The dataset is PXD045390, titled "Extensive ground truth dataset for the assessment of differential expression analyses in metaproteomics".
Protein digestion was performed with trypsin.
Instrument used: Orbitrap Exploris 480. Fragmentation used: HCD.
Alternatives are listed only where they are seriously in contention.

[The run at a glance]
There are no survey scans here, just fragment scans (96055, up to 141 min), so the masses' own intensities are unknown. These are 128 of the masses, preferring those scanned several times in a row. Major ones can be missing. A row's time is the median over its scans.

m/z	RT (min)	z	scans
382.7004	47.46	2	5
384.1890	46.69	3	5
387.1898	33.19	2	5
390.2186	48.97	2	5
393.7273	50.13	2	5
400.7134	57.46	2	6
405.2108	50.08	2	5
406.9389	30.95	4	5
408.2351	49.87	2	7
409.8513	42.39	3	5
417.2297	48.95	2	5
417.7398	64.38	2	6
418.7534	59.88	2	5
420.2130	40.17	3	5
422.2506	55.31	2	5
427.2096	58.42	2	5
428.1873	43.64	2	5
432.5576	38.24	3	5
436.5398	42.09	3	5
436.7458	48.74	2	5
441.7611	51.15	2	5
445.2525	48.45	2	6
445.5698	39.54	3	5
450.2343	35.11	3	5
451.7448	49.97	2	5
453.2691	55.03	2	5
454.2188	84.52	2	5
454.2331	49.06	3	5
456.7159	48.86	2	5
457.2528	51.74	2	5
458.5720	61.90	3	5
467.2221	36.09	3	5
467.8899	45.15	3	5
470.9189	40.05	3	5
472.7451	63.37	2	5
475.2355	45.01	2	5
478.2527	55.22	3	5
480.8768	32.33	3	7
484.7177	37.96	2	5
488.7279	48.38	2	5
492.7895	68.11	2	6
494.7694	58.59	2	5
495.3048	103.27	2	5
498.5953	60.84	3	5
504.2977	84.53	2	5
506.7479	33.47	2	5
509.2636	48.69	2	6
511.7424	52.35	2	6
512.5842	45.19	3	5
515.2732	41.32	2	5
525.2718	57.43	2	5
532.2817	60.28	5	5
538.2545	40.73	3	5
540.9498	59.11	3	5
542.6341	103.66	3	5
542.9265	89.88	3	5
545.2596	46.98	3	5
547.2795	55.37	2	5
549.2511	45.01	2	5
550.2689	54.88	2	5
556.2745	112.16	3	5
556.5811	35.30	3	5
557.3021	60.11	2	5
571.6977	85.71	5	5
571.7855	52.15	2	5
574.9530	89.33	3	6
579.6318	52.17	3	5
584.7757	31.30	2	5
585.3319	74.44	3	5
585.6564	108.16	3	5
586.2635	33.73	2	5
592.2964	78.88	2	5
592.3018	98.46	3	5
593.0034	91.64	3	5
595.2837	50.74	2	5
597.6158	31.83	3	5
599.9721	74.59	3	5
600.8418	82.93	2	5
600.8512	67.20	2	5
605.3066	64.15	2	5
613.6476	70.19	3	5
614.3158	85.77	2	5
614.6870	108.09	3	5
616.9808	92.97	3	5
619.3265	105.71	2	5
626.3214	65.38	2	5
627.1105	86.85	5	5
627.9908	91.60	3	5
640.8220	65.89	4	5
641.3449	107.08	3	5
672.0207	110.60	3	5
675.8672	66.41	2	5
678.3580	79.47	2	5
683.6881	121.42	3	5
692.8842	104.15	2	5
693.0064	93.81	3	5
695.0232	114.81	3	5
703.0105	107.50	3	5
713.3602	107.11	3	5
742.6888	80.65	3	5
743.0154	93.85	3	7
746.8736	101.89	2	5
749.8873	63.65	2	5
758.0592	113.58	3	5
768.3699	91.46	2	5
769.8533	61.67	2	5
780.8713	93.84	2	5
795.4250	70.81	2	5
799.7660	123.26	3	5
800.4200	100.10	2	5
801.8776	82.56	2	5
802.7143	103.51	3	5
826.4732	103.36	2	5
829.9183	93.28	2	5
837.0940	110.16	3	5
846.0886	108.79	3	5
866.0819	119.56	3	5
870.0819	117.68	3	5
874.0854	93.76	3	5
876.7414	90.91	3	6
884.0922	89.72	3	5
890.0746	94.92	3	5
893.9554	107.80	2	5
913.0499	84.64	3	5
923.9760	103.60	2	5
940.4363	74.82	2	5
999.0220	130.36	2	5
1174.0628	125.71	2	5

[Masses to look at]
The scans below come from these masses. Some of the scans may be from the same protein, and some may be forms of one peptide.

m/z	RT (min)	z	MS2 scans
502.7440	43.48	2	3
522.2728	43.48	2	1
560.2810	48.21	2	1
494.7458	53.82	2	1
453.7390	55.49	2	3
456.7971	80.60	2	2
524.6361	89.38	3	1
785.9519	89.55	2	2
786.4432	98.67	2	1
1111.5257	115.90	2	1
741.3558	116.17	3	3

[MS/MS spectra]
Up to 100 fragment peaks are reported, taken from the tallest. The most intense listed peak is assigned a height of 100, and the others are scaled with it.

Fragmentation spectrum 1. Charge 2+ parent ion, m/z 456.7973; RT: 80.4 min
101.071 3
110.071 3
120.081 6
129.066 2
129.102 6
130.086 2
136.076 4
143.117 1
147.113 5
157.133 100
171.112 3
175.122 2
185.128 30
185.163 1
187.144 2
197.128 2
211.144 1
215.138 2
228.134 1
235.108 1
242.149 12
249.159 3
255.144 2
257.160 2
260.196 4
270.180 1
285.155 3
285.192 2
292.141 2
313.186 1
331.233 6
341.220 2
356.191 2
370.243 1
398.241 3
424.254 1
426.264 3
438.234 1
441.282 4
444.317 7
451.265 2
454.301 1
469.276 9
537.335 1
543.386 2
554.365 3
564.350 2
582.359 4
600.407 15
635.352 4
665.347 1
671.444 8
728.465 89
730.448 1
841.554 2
Shortlist: {"ALGAGVLALK": "99%"}
Peak identities: 101.071 [int(GA-CO)]; 129.066 [int(GA)]; 129.102 [y1-H2O]; 130.086 [y1-NH3]; 143.117 [int(LG-CO)]; 147.113 [y1]; 157.133 [a2]; 171.112 [int(LG)]; 185.128 [b2]; 228.134 [int(AGV)]; 242.149 [b3]; 260.196 [y2]; 270.180 [int(GVL)]; 285.155 [int(GAGV)]; 285.192 [a4]; 313.186 [b4]; 331.233 [y3]; 341.220 [int(AGVL)]; 441.282 [a6]; 444.317 [y4]; 451.265 [b6-H2O]; 469.276 [b6]; 543.386 [y5]; 554.365 [a7]; 564.350 [b7-H2O]; 582.359 [b7]; 600.407 [y6]; 671.444 [y7]; 728.465 [y8]; 841.554 [y9]

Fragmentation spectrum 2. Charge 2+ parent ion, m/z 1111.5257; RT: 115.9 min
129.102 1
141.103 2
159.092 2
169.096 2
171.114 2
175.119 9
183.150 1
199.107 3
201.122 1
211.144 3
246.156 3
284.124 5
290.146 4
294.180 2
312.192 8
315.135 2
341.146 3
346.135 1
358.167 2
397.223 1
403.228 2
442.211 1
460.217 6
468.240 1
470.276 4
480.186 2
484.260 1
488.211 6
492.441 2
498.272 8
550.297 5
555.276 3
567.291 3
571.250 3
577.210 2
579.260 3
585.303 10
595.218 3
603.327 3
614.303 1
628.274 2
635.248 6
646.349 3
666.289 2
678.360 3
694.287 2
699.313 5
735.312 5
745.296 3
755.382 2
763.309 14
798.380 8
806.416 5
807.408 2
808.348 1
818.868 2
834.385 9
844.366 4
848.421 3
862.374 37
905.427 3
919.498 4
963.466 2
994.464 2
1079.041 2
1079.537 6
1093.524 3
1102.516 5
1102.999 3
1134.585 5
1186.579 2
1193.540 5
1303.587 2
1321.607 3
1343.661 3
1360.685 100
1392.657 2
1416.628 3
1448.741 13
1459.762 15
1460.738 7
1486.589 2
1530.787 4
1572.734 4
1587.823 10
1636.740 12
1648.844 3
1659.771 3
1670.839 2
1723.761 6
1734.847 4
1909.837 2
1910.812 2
Shortlist: {"TPIWSPM(ox)AQTEDAMSALEAR as its M+1 isotope": "99%"}
Peak identities: 159.092 [immonium W]; 171.114 [a2]; 175.119 [y1]; 199.107 [b2]; 246.156 [y2]; 294.180 [b3-H2O]; 312.192 [b3]; 358.167 [y3-NH3]; 397.223 [int(PIW)]; 470.276 [y4-H2O]; 498.272 [b4]; 567.291 [b5-H2O]; 585.303 [b5]; 646.349 [y6]; 818.868 [y15²⁺]; 848.421 [y8]; 862.374 [y16²⁺]; 963.466 [y9]; 1102.516 [prec-NH3²⁺]; 1193.540 [y11]; 1303.587 [y12-H2O]; 1321.607 [y12]; 1392.657 [y13]; 1572.734 [y15-CH4SO]; 1636.740 [y15]; 1659.771 [y16-CH4SO]; 1723.761 [y16]; 1909.837 [y17]
Likely co-fragmented peptide: PADGFM(ox)GAVPESQIQQFIDR, 2+, precursor 1111.53. Ions: 169.096 [b2]; 284.124 [b3]; 290.146 [y2]; 341.146 [b4]; 403.228 [y3]; 488.211 [b5]; 550.297 [y4]; 635.248 [b6]; 678.360 [y5]; 763.309 [b8]; 806.416 [y6]; 919.498 [y7]; 1134.585 [y9]; 1360.685 [y11]; 1459.762 [y12]; 1530.787 [y13]; 1734.847 [y15]

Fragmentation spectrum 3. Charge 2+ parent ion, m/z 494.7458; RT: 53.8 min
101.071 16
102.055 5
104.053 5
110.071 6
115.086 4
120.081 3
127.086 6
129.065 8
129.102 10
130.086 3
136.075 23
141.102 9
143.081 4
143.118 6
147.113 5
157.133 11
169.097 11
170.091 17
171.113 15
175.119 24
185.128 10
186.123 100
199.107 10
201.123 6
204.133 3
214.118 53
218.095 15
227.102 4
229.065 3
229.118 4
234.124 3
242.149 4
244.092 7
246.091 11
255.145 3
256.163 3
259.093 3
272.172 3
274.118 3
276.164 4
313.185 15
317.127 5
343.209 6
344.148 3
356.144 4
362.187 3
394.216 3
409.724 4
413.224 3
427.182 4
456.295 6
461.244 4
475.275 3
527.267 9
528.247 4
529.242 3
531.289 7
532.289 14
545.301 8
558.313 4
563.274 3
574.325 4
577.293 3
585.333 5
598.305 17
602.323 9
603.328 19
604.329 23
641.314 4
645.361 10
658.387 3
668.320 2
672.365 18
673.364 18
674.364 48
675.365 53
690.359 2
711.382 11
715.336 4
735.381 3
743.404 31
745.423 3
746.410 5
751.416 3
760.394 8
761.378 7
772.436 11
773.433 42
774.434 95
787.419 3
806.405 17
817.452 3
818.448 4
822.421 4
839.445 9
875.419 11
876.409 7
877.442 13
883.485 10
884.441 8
Shortlist: {"NMASELAPR": "90%"}
Peak identities: 102.055 [immonium E]; 104.053 [immonium M]; 175.119 [y1]; 218.095 [a2]; 229.065 [b2-NH3]; 246.091 [b2]; 255.145 [y2-NH3]; 272.172 [y2]; 317.127 [b3]; 343.209 [y3]; 456.295 [y4]; 585.333 [y5]; 672.365 [y6]; 743.404 [y7]
Likely co-fragmented peptide: TPEEAIQLANHTR, 3+, precursor 493.92. Ions: 199.107 [b2]; 276.164 [y2]; 413.224 [y3]; 527.267 [y4]; 598.305 [y5]; 641.314 [b6]; 839.445 [y7]

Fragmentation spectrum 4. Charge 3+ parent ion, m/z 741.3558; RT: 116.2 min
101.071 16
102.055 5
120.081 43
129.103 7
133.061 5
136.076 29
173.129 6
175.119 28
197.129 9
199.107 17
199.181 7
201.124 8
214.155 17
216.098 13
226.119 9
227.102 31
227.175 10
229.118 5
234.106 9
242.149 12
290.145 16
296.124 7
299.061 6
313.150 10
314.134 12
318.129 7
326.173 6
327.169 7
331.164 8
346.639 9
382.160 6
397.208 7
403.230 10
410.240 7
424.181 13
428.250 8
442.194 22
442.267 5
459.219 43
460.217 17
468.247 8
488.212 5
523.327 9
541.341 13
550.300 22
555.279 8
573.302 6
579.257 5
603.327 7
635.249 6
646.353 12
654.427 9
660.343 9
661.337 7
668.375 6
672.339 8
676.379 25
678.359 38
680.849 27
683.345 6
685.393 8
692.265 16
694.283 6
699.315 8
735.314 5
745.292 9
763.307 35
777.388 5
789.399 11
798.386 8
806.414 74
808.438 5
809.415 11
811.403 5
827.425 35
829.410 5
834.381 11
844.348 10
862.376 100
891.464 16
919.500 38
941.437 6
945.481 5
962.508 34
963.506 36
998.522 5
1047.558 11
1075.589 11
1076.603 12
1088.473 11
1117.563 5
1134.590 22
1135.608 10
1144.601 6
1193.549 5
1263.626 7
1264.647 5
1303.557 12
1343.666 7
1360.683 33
Shortlist: {"PADGFM(ox)GAVPESQIQQFIDR": "90%"}
Peak identities: 101.071 [immonium Q]; 102.055 [immonium E]; 120.081 [immonium F]; 175.119 [y1]; 197.129 [int(VP)]; 199.107 [int(PE-CO)]; 201.124 [int(ID-CO)]; 214.155 [int(QI-CO)]; 216.098 [int(SQ)]; 227.102 [int(PE)]; 229.118 [int(ID)]; 242.149 [int(QI)]; 290.145 [y2]; 296.124 [int(PES-H2O)]; 314.134 [int(PES)]; 326.173 [int(VPE)]; 397.208 [int(AVPE)]; 403.230 [y3]; 442.194 [int(PESQ)]; 460.217 [a5]; 488.212 [b5]; 550.300 [y4]; 555.279 [int(PESQI)]; 635.249 [b6]; 660.343 [y5-H2O]; 672.339 [y11-NH3²⁺]; 678.359 [y5]; 680.849 [y11²⁺]; 692.265 [b7]; 735.314 [a8]; 745.292 [b8-H2O]; 763.307 [b8]; 806.414 [y6]; 834.381 [a9]; 862.376 [b9]; 919.500 [y7]; 1047.558 [y8]; 1088.473 [b11]; 1117.563 [y9-NH3]; 1134.590 [y9]; 1263.626 [y10]; 1303.557 [b13]; 1343.666 [y11-NH3]; 1360.683 [y11]

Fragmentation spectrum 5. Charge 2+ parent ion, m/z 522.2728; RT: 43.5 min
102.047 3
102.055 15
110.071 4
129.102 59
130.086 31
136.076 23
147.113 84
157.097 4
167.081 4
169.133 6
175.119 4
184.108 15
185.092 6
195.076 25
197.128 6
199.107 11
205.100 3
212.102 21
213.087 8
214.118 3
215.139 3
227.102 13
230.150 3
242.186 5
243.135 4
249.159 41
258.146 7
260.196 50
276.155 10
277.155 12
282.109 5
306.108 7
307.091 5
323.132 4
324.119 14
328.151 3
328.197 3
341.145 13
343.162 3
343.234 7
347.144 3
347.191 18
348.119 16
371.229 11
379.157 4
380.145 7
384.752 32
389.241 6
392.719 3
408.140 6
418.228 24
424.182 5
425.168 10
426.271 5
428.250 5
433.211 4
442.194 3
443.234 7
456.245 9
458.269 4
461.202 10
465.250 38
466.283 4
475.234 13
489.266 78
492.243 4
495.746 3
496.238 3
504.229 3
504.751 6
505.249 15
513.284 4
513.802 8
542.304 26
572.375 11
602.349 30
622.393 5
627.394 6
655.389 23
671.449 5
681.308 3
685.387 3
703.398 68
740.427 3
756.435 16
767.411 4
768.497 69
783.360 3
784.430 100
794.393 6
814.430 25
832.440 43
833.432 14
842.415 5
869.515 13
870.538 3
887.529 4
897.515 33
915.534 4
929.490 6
Shortlist: {"NPETLAAAEK": "99%"}
Peak identities: 102.055 [immonium E]; 129.102 [y1-H2O]; 130.086 [y1-NH3]; 147.113 [y1]; 184.108 [a2]; 195.076 [b2-NH3]; 197.128 [int(TL-H2O)]; 199.107 [int(PE-CO)]; 212.102 [b2]; 214.118 [int(AAA)]; 215.139 [int(TL)]; 227.102 [int(PE)]; 258.146 [y2-H2O]; 276.155 [y2]; 323.132 [b3-H2O]; 324.119 [b3-NH3]; 328.151 [int(PET)]; 341.145 [b3]; 343.162 [int(AAAE)]; 347.191 [y3]; 418.228 [y4]; 424.182 [b4-H2O]; 425.168 [b4-NH3]; 442.194 [b4]; 456.245 [y9-H2O²⁺]; 465.250 [y9²⁺]; 489.266 [y5]; 602.349 [y6]; 685.387 [y7-H2O]; 703.398 [y7]; 814.430 [y8-H2O]; 832.440 [y8]; 929.490 [y9]

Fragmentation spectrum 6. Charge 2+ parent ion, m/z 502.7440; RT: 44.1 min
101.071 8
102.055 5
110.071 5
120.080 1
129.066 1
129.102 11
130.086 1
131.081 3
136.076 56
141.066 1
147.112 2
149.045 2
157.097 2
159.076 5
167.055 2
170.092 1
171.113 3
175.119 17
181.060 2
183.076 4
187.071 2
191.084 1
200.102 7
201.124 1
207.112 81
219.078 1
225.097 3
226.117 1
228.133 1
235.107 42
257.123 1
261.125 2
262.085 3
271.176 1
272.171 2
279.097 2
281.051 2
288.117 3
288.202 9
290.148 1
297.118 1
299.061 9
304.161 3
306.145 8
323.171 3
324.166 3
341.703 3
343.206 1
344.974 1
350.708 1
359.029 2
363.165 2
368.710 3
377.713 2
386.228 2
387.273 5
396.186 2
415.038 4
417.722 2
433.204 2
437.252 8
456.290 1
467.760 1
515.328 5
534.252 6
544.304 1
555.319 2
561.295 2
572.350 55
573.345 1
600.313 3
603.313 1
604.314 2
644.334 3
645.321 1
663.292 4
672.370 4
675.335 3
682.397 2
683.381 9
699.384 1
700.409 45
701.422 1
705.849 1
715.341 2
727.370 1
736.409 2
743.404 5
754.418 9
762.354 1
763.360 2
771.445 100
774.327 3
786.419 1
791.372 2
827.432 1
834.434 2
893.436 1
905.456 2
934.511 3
Compared with scan 3, the neutral mass is about 16.00 Da heavier. Shared peaks include that scan's y1, y2, y3, y4, y6 and y7. Moved by the same mass: scan 3's b2 to 262.085.
Shortlist: {"NM(ox)ASELAPR": "90%"}
Peak identities: 102.055 [immonium E]; 175.119 [y1]; 262.085 [b2]; 272.171 [y2]; 343.206 [y3]; 456.290 [y4]; 672.370 [y6]; 743.404 [y7]
Likely co-fragmented peptide: HSVLYDQETEER, 3+, precursor 502.57. Ions: 225.097 [b2]; 304.161 [y2]; 324.166 [b3]; 433.204 [y3]; 437.252 [b4]; 534.252 [y4]; 600.313 [b5]; 663.292 [y5]; 715.341 [b6]

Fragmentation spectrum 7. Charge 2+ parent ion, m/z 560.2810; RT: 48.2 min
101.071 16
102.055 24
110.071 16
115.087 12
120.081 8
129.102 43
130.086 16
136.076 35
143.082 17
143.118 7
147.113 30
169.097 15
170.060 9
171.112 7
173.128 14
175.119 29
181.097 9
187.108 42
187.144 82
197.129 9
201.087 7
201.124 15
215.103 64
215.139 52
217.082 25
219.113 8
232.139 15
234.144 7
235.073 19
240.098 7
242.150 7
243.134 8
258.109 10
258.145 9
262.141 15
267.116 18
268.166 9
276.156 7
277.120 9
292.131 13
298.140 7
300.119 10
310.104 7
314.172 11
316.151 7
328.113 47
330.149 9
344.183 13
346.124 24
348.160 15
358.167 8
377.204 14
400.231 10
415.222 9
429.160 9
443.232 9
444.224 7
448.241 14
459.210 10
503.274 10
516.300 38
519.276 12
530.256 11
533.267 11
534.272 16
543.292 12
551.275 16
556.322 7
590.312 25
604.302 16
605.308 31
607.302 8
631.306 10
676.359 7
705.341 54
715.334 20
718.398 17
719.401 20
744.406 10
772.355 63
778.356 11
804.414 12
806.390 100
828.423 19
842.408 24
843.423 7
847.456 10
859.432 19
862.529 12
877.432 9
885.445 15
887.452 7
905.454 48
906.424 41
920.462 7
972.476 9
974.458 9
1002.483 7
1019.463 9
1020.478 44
Shortlist: {"VDVTDAAATEK": "99%"}
Peak identities: 102.055 [immonium E]; 129.102 [y1-H2O]; 130.086 [y1-NH3]; 147.113 [y1]; 187.108 [a2]; 215.103 [b2]; 258.109 [int(DAA)]; 258.145 [y2-H2O]; 276.156 [y2]; 298.140 [int(DVT-H2O)]; 314.172 [b3]; 316.151 [int(DVT)]; 377.204 [y3]; 415.222 [b4]; 444.224 [y9-H2O²⁺]; 448.241 [y4]; 519.276 [y5]; 551.275 [prec-H2O²⁺]; 590.312 [y6]; 705.341 [y7]; 806.390 [y8]; 887.452 [y9-H2O]; 905.454 [y9]; 1002.483 [y10-H2O]; 1020.478 [y10]

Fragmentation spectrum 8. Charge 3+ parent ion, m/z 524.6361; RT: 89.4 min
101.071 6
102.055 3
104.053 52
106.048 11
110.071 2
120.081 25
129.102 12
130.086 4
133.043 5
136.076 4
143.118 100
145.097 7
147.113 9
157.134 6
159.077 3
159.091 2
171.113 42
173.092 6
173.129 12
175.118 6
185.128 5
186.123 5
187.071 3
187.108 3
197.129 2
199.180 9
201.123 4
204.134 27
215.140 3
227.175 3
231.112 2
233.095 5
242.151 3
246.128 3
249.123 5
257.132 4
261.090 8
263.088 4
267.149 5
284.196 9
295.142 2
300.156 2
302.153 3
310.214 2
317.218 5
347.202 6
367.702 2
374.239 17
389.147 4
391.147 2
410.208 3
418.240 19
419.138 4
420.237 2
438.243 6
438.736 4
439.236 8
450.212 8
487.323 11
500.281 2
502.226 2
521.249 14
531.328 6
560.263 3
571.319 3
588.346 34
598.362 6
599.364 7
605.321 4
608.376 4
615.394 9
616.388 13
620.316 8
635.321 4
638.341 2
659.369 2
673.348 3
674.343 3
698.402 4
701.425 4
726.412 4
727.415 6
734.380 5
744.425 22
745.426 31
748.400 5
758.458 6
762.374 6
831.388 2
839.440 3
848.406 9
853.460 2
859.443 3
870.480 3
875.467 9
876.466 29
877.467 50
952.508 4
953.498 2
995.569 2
Shortlist: {"VALITGGNSGIGLATAR as its M+1 isotope": "99%"}
Peak identities: 143.118 [a2]; 171.113 [b2]; 175.118 [y1]; 242.151 [int(GLA)]; 284.196 [b3]; 347.202 [y3]; 418.240 [y4]; 531.328 [y5]; 571.319 [y6-NH3]; 588.346 [y6]; 701.425 [y7]; 726.412 [b8]; 727.415 [y16-H2O²⁺]; 758.458 [y8]; 870.480 [b10]

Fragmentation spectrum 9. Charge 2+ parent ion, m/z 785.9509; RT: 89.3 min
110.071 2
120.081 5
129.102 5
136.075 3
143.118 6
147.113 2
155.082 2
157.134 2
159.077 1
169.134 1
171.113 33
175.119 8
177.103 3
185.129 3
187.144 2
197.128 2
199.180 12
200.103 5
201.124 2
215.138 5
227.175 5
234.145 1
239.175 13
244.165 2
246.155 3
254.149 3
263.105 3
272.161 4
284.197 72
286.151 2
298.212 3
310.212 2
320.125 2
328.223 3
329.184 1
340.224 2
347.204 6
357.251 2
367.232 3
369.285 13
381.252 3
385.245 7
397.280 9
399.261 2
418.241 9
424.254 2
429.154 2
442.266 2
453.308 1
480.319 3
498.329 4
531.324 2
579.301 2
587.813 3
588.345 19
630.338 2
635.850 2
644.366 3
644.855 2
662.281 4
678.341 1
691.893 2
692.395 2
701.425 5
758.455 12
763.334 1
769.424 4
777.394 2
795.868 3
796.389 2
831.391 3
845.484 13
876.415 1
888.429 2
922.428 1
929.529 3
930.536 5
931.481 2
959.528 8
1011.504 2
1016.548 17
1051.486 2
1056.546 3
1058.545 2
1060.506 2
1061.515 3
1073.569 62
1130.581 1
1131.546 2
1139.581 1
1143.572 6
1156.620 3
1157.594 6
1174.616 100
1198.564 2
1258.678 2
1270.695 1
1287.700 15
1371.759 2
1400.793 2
Shortlist: {"VALITGGNSGIGLATAR": "99%"}
Peak identities: 143.118 [a2]; 157.134 [int(AL-CO)]; 159.077 [int(TG)]; 171.113 [b2]; 175.119 [y1]; 185.129 [int(AL)]; 187.144 [int(IT-CO)]; 197.128 [int(IT-H2O)]; 199.180 [int(LI-CO)]; 215.138 [int(IT)]; 227.175 [int(LI)]; 246.155 [y2]; 254.149 [int(ITG-H2O)]; 272.161 [int(ITG)]; 284.197 [b3]; 298.212 [int(ALI)]; 310.212 [int(LIT-H2O)]; 328.223 [int(LIT)]; 329.184 [int(ITGG)]; 347.204 [y3]; 369.285 [a4]; 385.245 [int(LITG)]; 397.280 [b4]; 399.261 [int(ALIT)]; 418.241 [y4]; 480.319 [b5-H2O]; 498.329 [b5]; 531.324 [y5]; 579.301 [y13-NH3²⁺]; 587.813 [y13²⁺]; 588.345 [y6]; 691.893 [y15-H2O²⁺]; 692.395 [y15-H2O²⁺ iso1]; 701.425 [y7]; 758.455 [y8]; 845.484 [y9]; 959.528 [y10]; 1016.548 [y11]; 1056.546 [y12-NH3]; 1073.569 [y12]; 1157.594 [y13-NH3]; 1174.616 [y13]; 1287.700 [y14]; 1400.793 [y15]

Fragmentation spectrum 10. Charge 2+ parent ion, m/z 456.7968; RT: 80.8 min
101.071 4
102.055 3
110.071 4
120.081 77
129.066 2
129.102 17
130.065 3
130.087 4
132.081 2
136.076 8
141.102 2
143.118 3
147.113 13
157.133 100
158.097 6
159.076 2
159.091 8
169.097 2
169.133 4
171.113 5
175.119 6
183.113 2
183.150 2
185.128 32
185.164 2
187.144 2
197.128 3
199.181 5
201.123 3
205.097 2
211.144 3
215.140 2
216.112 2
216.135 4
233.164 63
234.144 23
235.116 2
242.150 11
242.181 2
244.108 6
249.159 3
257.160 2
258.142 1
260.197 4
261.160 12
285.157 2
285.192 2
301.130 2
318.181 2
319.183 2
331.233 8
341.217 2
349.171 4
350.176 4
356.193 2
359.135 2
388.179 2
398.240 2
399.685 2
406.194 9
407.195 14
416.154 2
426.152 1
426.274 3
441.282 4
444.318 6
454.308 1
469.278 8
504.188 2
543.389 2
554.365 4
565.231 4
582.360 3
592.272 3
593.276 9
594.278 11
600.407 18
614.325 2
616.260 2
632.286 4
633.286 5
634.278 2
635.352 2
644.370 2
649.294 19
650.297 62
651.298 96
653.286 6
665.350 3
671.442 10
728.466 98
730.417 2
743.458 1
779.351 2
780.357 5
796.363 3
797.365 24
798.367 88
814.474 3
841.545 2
Same precursor as scan 1 and at about the same time. Recurring here: that scan's y2, y3, y4, y5, y6, y7, y8 and y9.
Shortlist: {"ALGAGVLALK": "99%"}
Peak identities: 129.102 [y1-H2O]; 130.087 [y1-NH3]; 147.113 [y1]; 157.133 [a2]; 185.128 [b2]; 242.150 [b3]; 260.197 [y2]; 285.157 [int(GAGV)]; 331.233 [y3]; 341.217 [int(AGVL)]; 441.282 [a6]; 444.318 [y4]; 469.278 [b6]; 543.389 [y5]; 554.365 [a7]; 582.360 [b7]; 600.407 [y6]; 671.442 [y7]; 728.466 [y8]; 841.545 [y9]
Likely co-fragmented peptide: IFGWGDSK, 2+, precursor 455.23. Ions: 234.144 [y2]; 261.160 [b2]; 318.181 [b3]; 349.171 [y3]; 406.194 [y4]; 592.272 [y5]; 649.294 [y6]; 796.363 [y7]

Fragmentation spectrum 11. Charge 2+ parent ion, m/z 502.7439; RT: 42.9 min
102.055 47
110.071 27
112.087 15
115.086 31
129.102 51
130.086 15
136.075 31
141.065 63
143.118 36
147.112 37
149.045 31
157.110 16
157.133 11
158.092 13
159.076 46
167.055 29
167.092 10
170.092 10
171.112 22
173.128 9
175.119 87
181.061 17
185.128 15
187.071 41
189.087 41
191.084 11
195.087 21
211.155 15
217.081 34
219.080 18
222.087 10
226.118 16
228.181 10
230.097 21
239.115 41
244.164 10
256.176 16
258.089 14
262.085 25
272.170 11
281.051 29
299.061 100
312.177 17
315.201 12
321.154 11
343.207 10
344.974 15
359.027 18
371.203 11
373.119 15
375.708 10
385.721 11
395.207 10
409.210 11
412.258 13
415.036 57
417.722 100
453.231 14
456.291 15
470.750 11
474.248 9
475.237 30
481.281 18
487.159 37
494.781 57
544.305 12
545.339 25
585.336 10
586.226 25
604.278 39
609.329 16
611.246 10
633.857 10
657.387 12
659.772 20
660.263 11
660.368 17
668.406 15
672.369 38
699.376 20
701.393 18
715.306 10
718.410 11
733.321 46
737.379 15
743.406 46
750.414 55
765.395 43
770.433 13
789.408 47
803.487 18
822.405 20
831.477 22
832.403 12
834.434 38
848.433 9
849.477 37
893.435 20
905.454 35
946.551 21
The same precursor as scan 6. Shared peaks include that scan's b2, y1, y2, y3, y4, y6 and y7.
Shortlist: {"NM(ox)ASELAPR": "90%"}
Peak identities: 102.055 [immonium E]; 112.087 [immonium R-NH3]; 158.092 [y1-NH3]; 175.119 [y1]; 262.085 [b2]; 272.170 [y2]; 343.207 [y3]; 456.291 [y4]; 585.336 [y5]; 672.369 [y6]; 715.306 [b7-H2O]; 733.321 [b7]; 743.406 [y7]

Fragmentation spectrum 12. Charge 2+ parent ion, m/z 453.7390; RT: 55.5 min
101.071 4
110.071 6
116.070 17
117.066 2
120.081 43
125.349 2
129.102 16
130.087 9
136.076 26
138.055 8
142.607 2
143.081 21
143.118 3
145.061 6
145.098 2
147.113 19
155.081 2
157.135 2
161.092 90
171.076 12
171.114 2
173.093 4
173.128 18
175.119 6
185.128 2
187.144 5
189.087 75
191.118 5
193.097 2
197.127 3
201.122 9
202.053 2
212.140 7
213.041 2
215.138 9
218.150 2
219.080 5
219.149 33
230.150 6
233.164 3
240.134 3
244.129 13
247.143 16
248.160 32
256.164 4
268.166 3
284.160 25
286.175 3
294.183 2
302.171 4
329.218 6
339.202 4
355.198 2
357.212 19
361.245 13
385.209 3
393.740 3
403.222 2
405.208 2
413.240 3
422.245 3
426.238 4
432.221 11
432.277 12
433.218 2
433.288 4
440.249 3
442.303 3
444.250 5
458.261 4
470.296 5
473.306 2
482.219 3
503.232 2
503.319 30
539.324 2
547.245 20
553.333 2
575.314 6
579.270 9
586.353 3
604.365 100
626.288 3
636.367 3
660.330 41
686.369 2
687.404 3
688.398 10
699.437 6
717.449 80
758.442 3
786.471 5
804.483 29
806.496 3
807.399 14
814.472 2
Shortlist: {"VFIDEGAR": "80%"}
Peak identities: 120.081 [immonium F]; 175.119 [y1]; 219.149 [a2]; 247.143 [b2]; 432.221 [y4]; 547.245 [y5]; 660.330 [y6]; 807.399 [y7]
Likely co-fragmented peptide: TSLTAAITK, 2+, precursor 453.27. Ions: 147.113 [y1]; 189.087 [b2]; 248.160 [y2]; 302.171 [b3]; 361.245 [y3]; 432.277 [y4]; 503.319 [y5]; 604.365 [y6]; 717.449 [y7]; 804.483 [y8]

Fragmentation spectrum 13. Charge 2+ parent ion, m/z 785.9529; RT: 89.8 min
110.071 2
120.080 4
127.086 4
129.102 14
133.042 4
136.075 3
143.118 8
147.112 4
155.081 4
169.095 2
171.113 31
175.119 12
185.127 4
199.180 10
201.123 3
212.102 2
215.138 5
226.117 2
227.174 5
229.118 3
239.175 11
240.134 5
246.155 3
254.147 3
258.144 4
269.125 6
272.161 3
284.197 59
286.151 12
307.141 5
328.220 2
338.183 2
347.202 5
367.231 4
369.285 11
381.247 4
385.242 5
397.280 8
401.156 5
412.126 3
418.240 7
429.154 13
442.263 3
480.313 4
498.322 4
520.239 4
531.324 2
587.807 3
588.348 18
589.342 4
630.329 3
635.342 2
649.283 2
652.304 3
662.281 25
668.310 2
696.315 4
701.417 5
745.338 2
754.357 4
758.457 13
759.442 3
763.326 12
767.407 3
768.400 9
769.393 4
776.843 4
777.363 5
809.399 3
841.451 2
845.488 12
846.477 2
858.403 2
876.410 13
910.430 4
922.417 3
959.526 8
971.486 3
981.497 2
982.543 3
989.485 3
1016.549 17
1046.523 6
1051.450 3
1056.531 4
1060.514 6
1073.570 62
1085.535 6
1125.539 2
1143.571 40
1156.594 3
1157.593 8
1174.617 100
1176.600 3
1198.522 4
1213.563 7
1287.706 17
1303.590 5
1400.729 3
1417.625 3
The same precursor as scan 9 and at about the same time. The peaks in common include that scan's y8, y9, y10, y11, y12, y13, y13²⁺ and y14.
Shortlist: {"VALITGGNSGIGLATAR": "99%"}
Peak identities: 143.118 [a2]; 171.113 [b2]; 175.119 [y1]; 185.127 [int(AL)]; 199.180 [int(LI-CO)]; 215.138 [int(IT)]; 227.174 [int(LI)]; 240.134 [int(SGI-H2O)]; 246.155 [y2]; 258.144 [int(SGI)]; 272.161 [int(ITG)]; 284.197 [b3]; 328.220 [int(LIT)]; 347.202 [y3]; 369.285 [a4]; 385.242 [int(LITG)]; 397.280 [b4]; 418.240 [y4]; 480.313 [b5-H2O]; 498.322 [b5]; 531.324 [y5]; 587.807 [y13²⁺]; 588.348 [y6]; 635.342 [y14-H2O²⁺]; 758.457 [y8]; 845.488 [y9]; 959.526 [y10]; 1016.549 [y11]; 1056.531 [y12-NH3]; 1073.570 [y12]; 1156.594 [y13-H2O]; 1157.593 [y13-NH3]; 1174.617 [y13]; 1287.706 [y14]

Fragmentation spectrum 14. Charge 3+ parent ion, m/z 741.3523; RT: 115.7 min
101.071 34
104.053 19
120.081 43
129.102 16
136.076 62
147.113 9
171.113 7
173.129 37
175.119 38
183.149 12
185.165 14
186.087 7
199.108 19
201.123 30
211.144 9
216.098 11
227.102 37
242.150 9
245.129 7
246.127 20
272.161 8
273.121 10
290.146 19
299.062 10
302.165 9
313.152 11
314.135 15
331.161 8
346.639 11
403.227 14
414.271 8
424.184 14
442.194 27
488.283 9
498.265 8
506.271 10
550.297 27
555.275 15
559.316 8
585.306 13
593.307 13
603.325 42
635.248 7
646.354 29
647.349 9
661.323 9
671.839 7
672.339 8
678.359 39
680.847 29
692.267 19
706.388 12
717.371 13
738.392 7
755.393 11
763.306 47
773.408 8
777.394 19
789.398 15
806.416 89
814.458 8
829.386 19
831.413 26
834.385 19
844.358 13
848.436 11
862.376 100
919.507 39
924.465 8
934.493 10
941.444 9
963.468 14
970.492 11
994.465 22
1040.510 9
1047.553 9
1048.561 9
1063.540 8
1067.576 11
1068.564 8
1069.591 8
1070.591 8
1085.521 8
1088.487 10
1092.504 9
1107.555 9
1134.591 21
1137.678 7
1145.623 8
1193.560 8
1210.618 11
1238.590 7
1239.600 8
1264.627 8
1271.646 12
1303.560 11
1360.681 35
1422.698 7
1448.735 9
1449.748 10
Shortlist: {"TPIWSPM(ox)AQTEDAMSALEAR as its M+1 isotope": "99%"}
Peak identities: 101.071 [immonium Q]; 104.053 [immonium M]; 171.113 [a2]; 175.119 [y1]; 199.108 [b2]; 272.161 [int(SAL)]; 488.283 [y4]; 498.265 [b4]; 559.316 [y5]; 585.306 [b5]; 646.354 [y6]; 777.394 [y7]; 829.386 [b7]; 831.413 [y8-NH3]; 848.436 [y8]; 862.376 [y16²⁺]; 963.468 [y9]; 1092.504 [y10]; 1193.560 [y11]
Likely co-fragmented peptide: PADGFM(ox)GAVPESQIQQFIDR, 3+, precursor 741.36. Ions: 290.146 [y2]; 550.297 [y4]; 635.248 [b6]; 678.359 [y5]; 692.267 [b7]; 763.306 [b8]; 806.416 [y6]; 919.507 [y7]; 1047.553 [y8]; 1134.591 [y9]; 1303.560 [b13]; 1360.681 [y11]

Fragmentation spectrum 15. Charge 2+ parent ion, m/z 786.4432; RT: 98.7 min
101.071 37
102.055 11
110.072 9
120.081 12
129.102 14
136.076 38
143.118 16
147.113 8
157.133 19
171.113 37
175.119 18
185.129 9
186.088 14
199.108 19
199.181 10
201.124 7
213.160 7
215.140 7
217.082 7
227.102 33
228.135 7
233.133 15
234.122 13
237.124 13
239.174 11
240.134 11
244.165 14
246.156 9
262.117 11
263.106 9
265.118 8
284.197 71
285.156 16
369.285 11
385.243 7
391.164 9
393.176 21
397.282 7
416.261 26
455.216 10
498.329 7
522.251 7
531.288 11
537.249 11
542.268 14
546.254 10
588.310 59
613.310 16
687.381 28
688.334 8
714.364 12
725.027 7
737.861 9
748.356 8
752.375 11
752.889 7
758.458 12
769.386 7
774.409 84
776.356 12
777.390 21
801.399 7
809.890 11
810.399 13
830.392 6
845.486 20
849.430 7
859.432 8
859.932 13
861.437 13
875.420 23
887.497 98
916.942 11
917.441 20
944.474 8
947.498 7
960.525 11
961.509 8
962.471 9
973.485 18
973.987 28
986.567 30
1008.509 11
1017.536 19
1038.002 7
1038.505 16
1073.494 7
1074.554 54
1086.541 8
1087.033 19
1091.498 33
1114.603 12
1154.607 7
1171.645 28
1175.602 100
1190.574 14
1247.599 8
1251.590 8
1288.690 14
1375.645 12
Compared with scan 13, this peptide measures about 0.98 Da heavier. Recurring here: scan 13's b2, b3, b4, b5, y1, y2, y8 and y9. Shifted by that mass, divided by the ion's charge: scan 13's y11 to 1017.536, y12 to 1074.554, y13 to 1175.602, y13²⁺ to 588.310, y14 to 1288.690.
Shortlist: {"VALITGGN(deam)SGIGLATAR": "99%"}
Peak identities: 143.118 [a2]; 171.113 [b2]; 175.119 [y1]; 228.135 [int(GIG)]; 246.156 [y2]; 284.197 [b3]; 369.285 [a4]; 385.243 [int(LITG)]; 397.282 [b4]; 498.329 [b5]; 588.310 [y13²⁺]; 758.458 [y8]; 845.486 [y9]; 1017.536 [y11]; 1074.554 [y12]; 1175.602 [y13]; 1288.690 [y14]

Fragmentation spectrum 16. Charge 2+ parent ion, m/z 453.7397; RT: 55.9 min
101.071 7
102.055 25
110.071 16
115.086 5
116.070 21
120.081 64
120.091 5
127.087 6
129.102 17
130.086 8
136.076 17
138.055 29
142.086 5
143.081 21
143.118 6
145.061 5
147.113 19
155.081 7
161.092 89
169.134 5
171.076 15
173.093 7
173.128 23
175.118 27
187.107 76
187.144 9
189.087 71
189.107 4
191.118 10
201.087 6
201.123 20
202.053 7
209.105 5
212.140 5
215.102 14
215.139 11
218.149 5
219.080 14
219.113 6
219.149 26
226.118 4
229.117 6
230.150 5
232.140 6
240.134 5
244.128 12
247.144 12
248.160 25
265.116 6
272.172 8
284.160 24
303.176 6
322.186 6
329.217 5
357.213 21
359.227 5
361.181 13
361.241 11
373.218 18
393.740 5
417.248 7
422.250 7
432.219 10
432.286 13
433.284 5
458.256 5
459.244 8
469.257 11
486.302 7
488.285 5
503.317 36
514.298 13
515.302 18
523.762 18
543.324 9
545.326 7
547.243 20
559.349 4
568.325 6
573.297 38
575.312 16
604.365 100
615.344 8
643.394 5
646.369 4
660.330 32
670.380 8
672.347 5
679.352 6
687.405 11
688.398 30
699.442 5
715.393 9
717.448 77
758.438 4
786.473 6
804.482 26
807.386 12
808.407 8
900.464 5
Shortlist: {"VFIDEGAR": "90%", "AM(ox)LSALER": "5%"}
More than one peptide fits the precursor and some of the fragments.
Peak identities under the best match: 102.055 [immonium E]; 120.081 [immonium F]; 175.118 [y1]; 219.149 [a2]; 247.144 [b2]; 303.176 [y3]; 432.219 [y4]; 547.243 [y5]; 660.330 [y6]
Likely co-fragmented peptide: TSLTAAITK, 2+, precursor 453.27. Ions: 147.113 [y1]; 189.087 [b2]; 248.160 [y2]; 361.241 [y3]; 503.317 [y5]; 604.365 [y6]; 717.448 [y7]; 804.482 [y8]

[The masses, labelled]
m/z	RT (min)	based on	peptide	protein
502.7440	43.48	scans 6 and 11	NM(ox)ASELAPR	Short-chain dehydrogenase/oxidoreductase (Q1MHW0)
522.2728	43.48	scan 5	NPETLAAAEK	Short-chain dehydrogenase/oxidoreductase (Q1MHW0)
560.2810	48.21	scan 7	VDVTDAAATEK	Short-chain dehydrogenase/oxidoreductase (Q1MHW0)
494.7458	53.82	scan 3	NMASELAPR	Short-chain dehydrogenase/oxidoreductase (Q1MHW0)
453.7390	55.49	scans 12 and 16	VFIDEGAR	Short-chain dehydrogenase/oxidoreductase (Q1MHW0)
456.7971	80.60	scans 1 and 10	ALGAGVLALK	Short-chain dehydrogenase/oxidoreductase (Q1MHW0)
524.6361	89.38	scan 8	VALITGGNSGIGLATAR as its M+1 isotope	Short-chain dehydrogenase/oxidoreductase (Q1MHW0)
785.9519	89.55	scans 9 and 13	VALITGGNSGIGLATAR	Short-chain dehydrogenase/oxidoreductase (Q1MHW0)
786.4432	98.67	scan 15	VALITGGN(deam)SGIGLATAR	Short-chain dehydrogenase/oxidoreductase (Q1MHW0)
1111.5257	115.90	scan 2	TPIWSPM(ox)AQTEDAMSALEAR as its M+1 isotope	Short-chain dehydrogenase/oxidoreductase (Q1MHW0)
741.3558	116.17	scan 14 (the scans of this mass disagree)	TPIWSPM(ox)AQTEDAMSALEAR as its M+1 isotope	Short-chain dehydrogenase/oxidoreductase (Q1MHW0)

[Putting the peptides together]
- Scans 1, 2, 3, 5, 6, 7, 8, 9, 10, 11, 13, 14, 15 and 16: 7 peptides of Short-chain dehydrogenase/oxidoreductase (RL1957, Q1MHW0, Rhizobium johnstonii). These scans cover residues 7-31, 38-68, 162-170 and 184-203 of its 258 residues. Scan 12 may belong here too.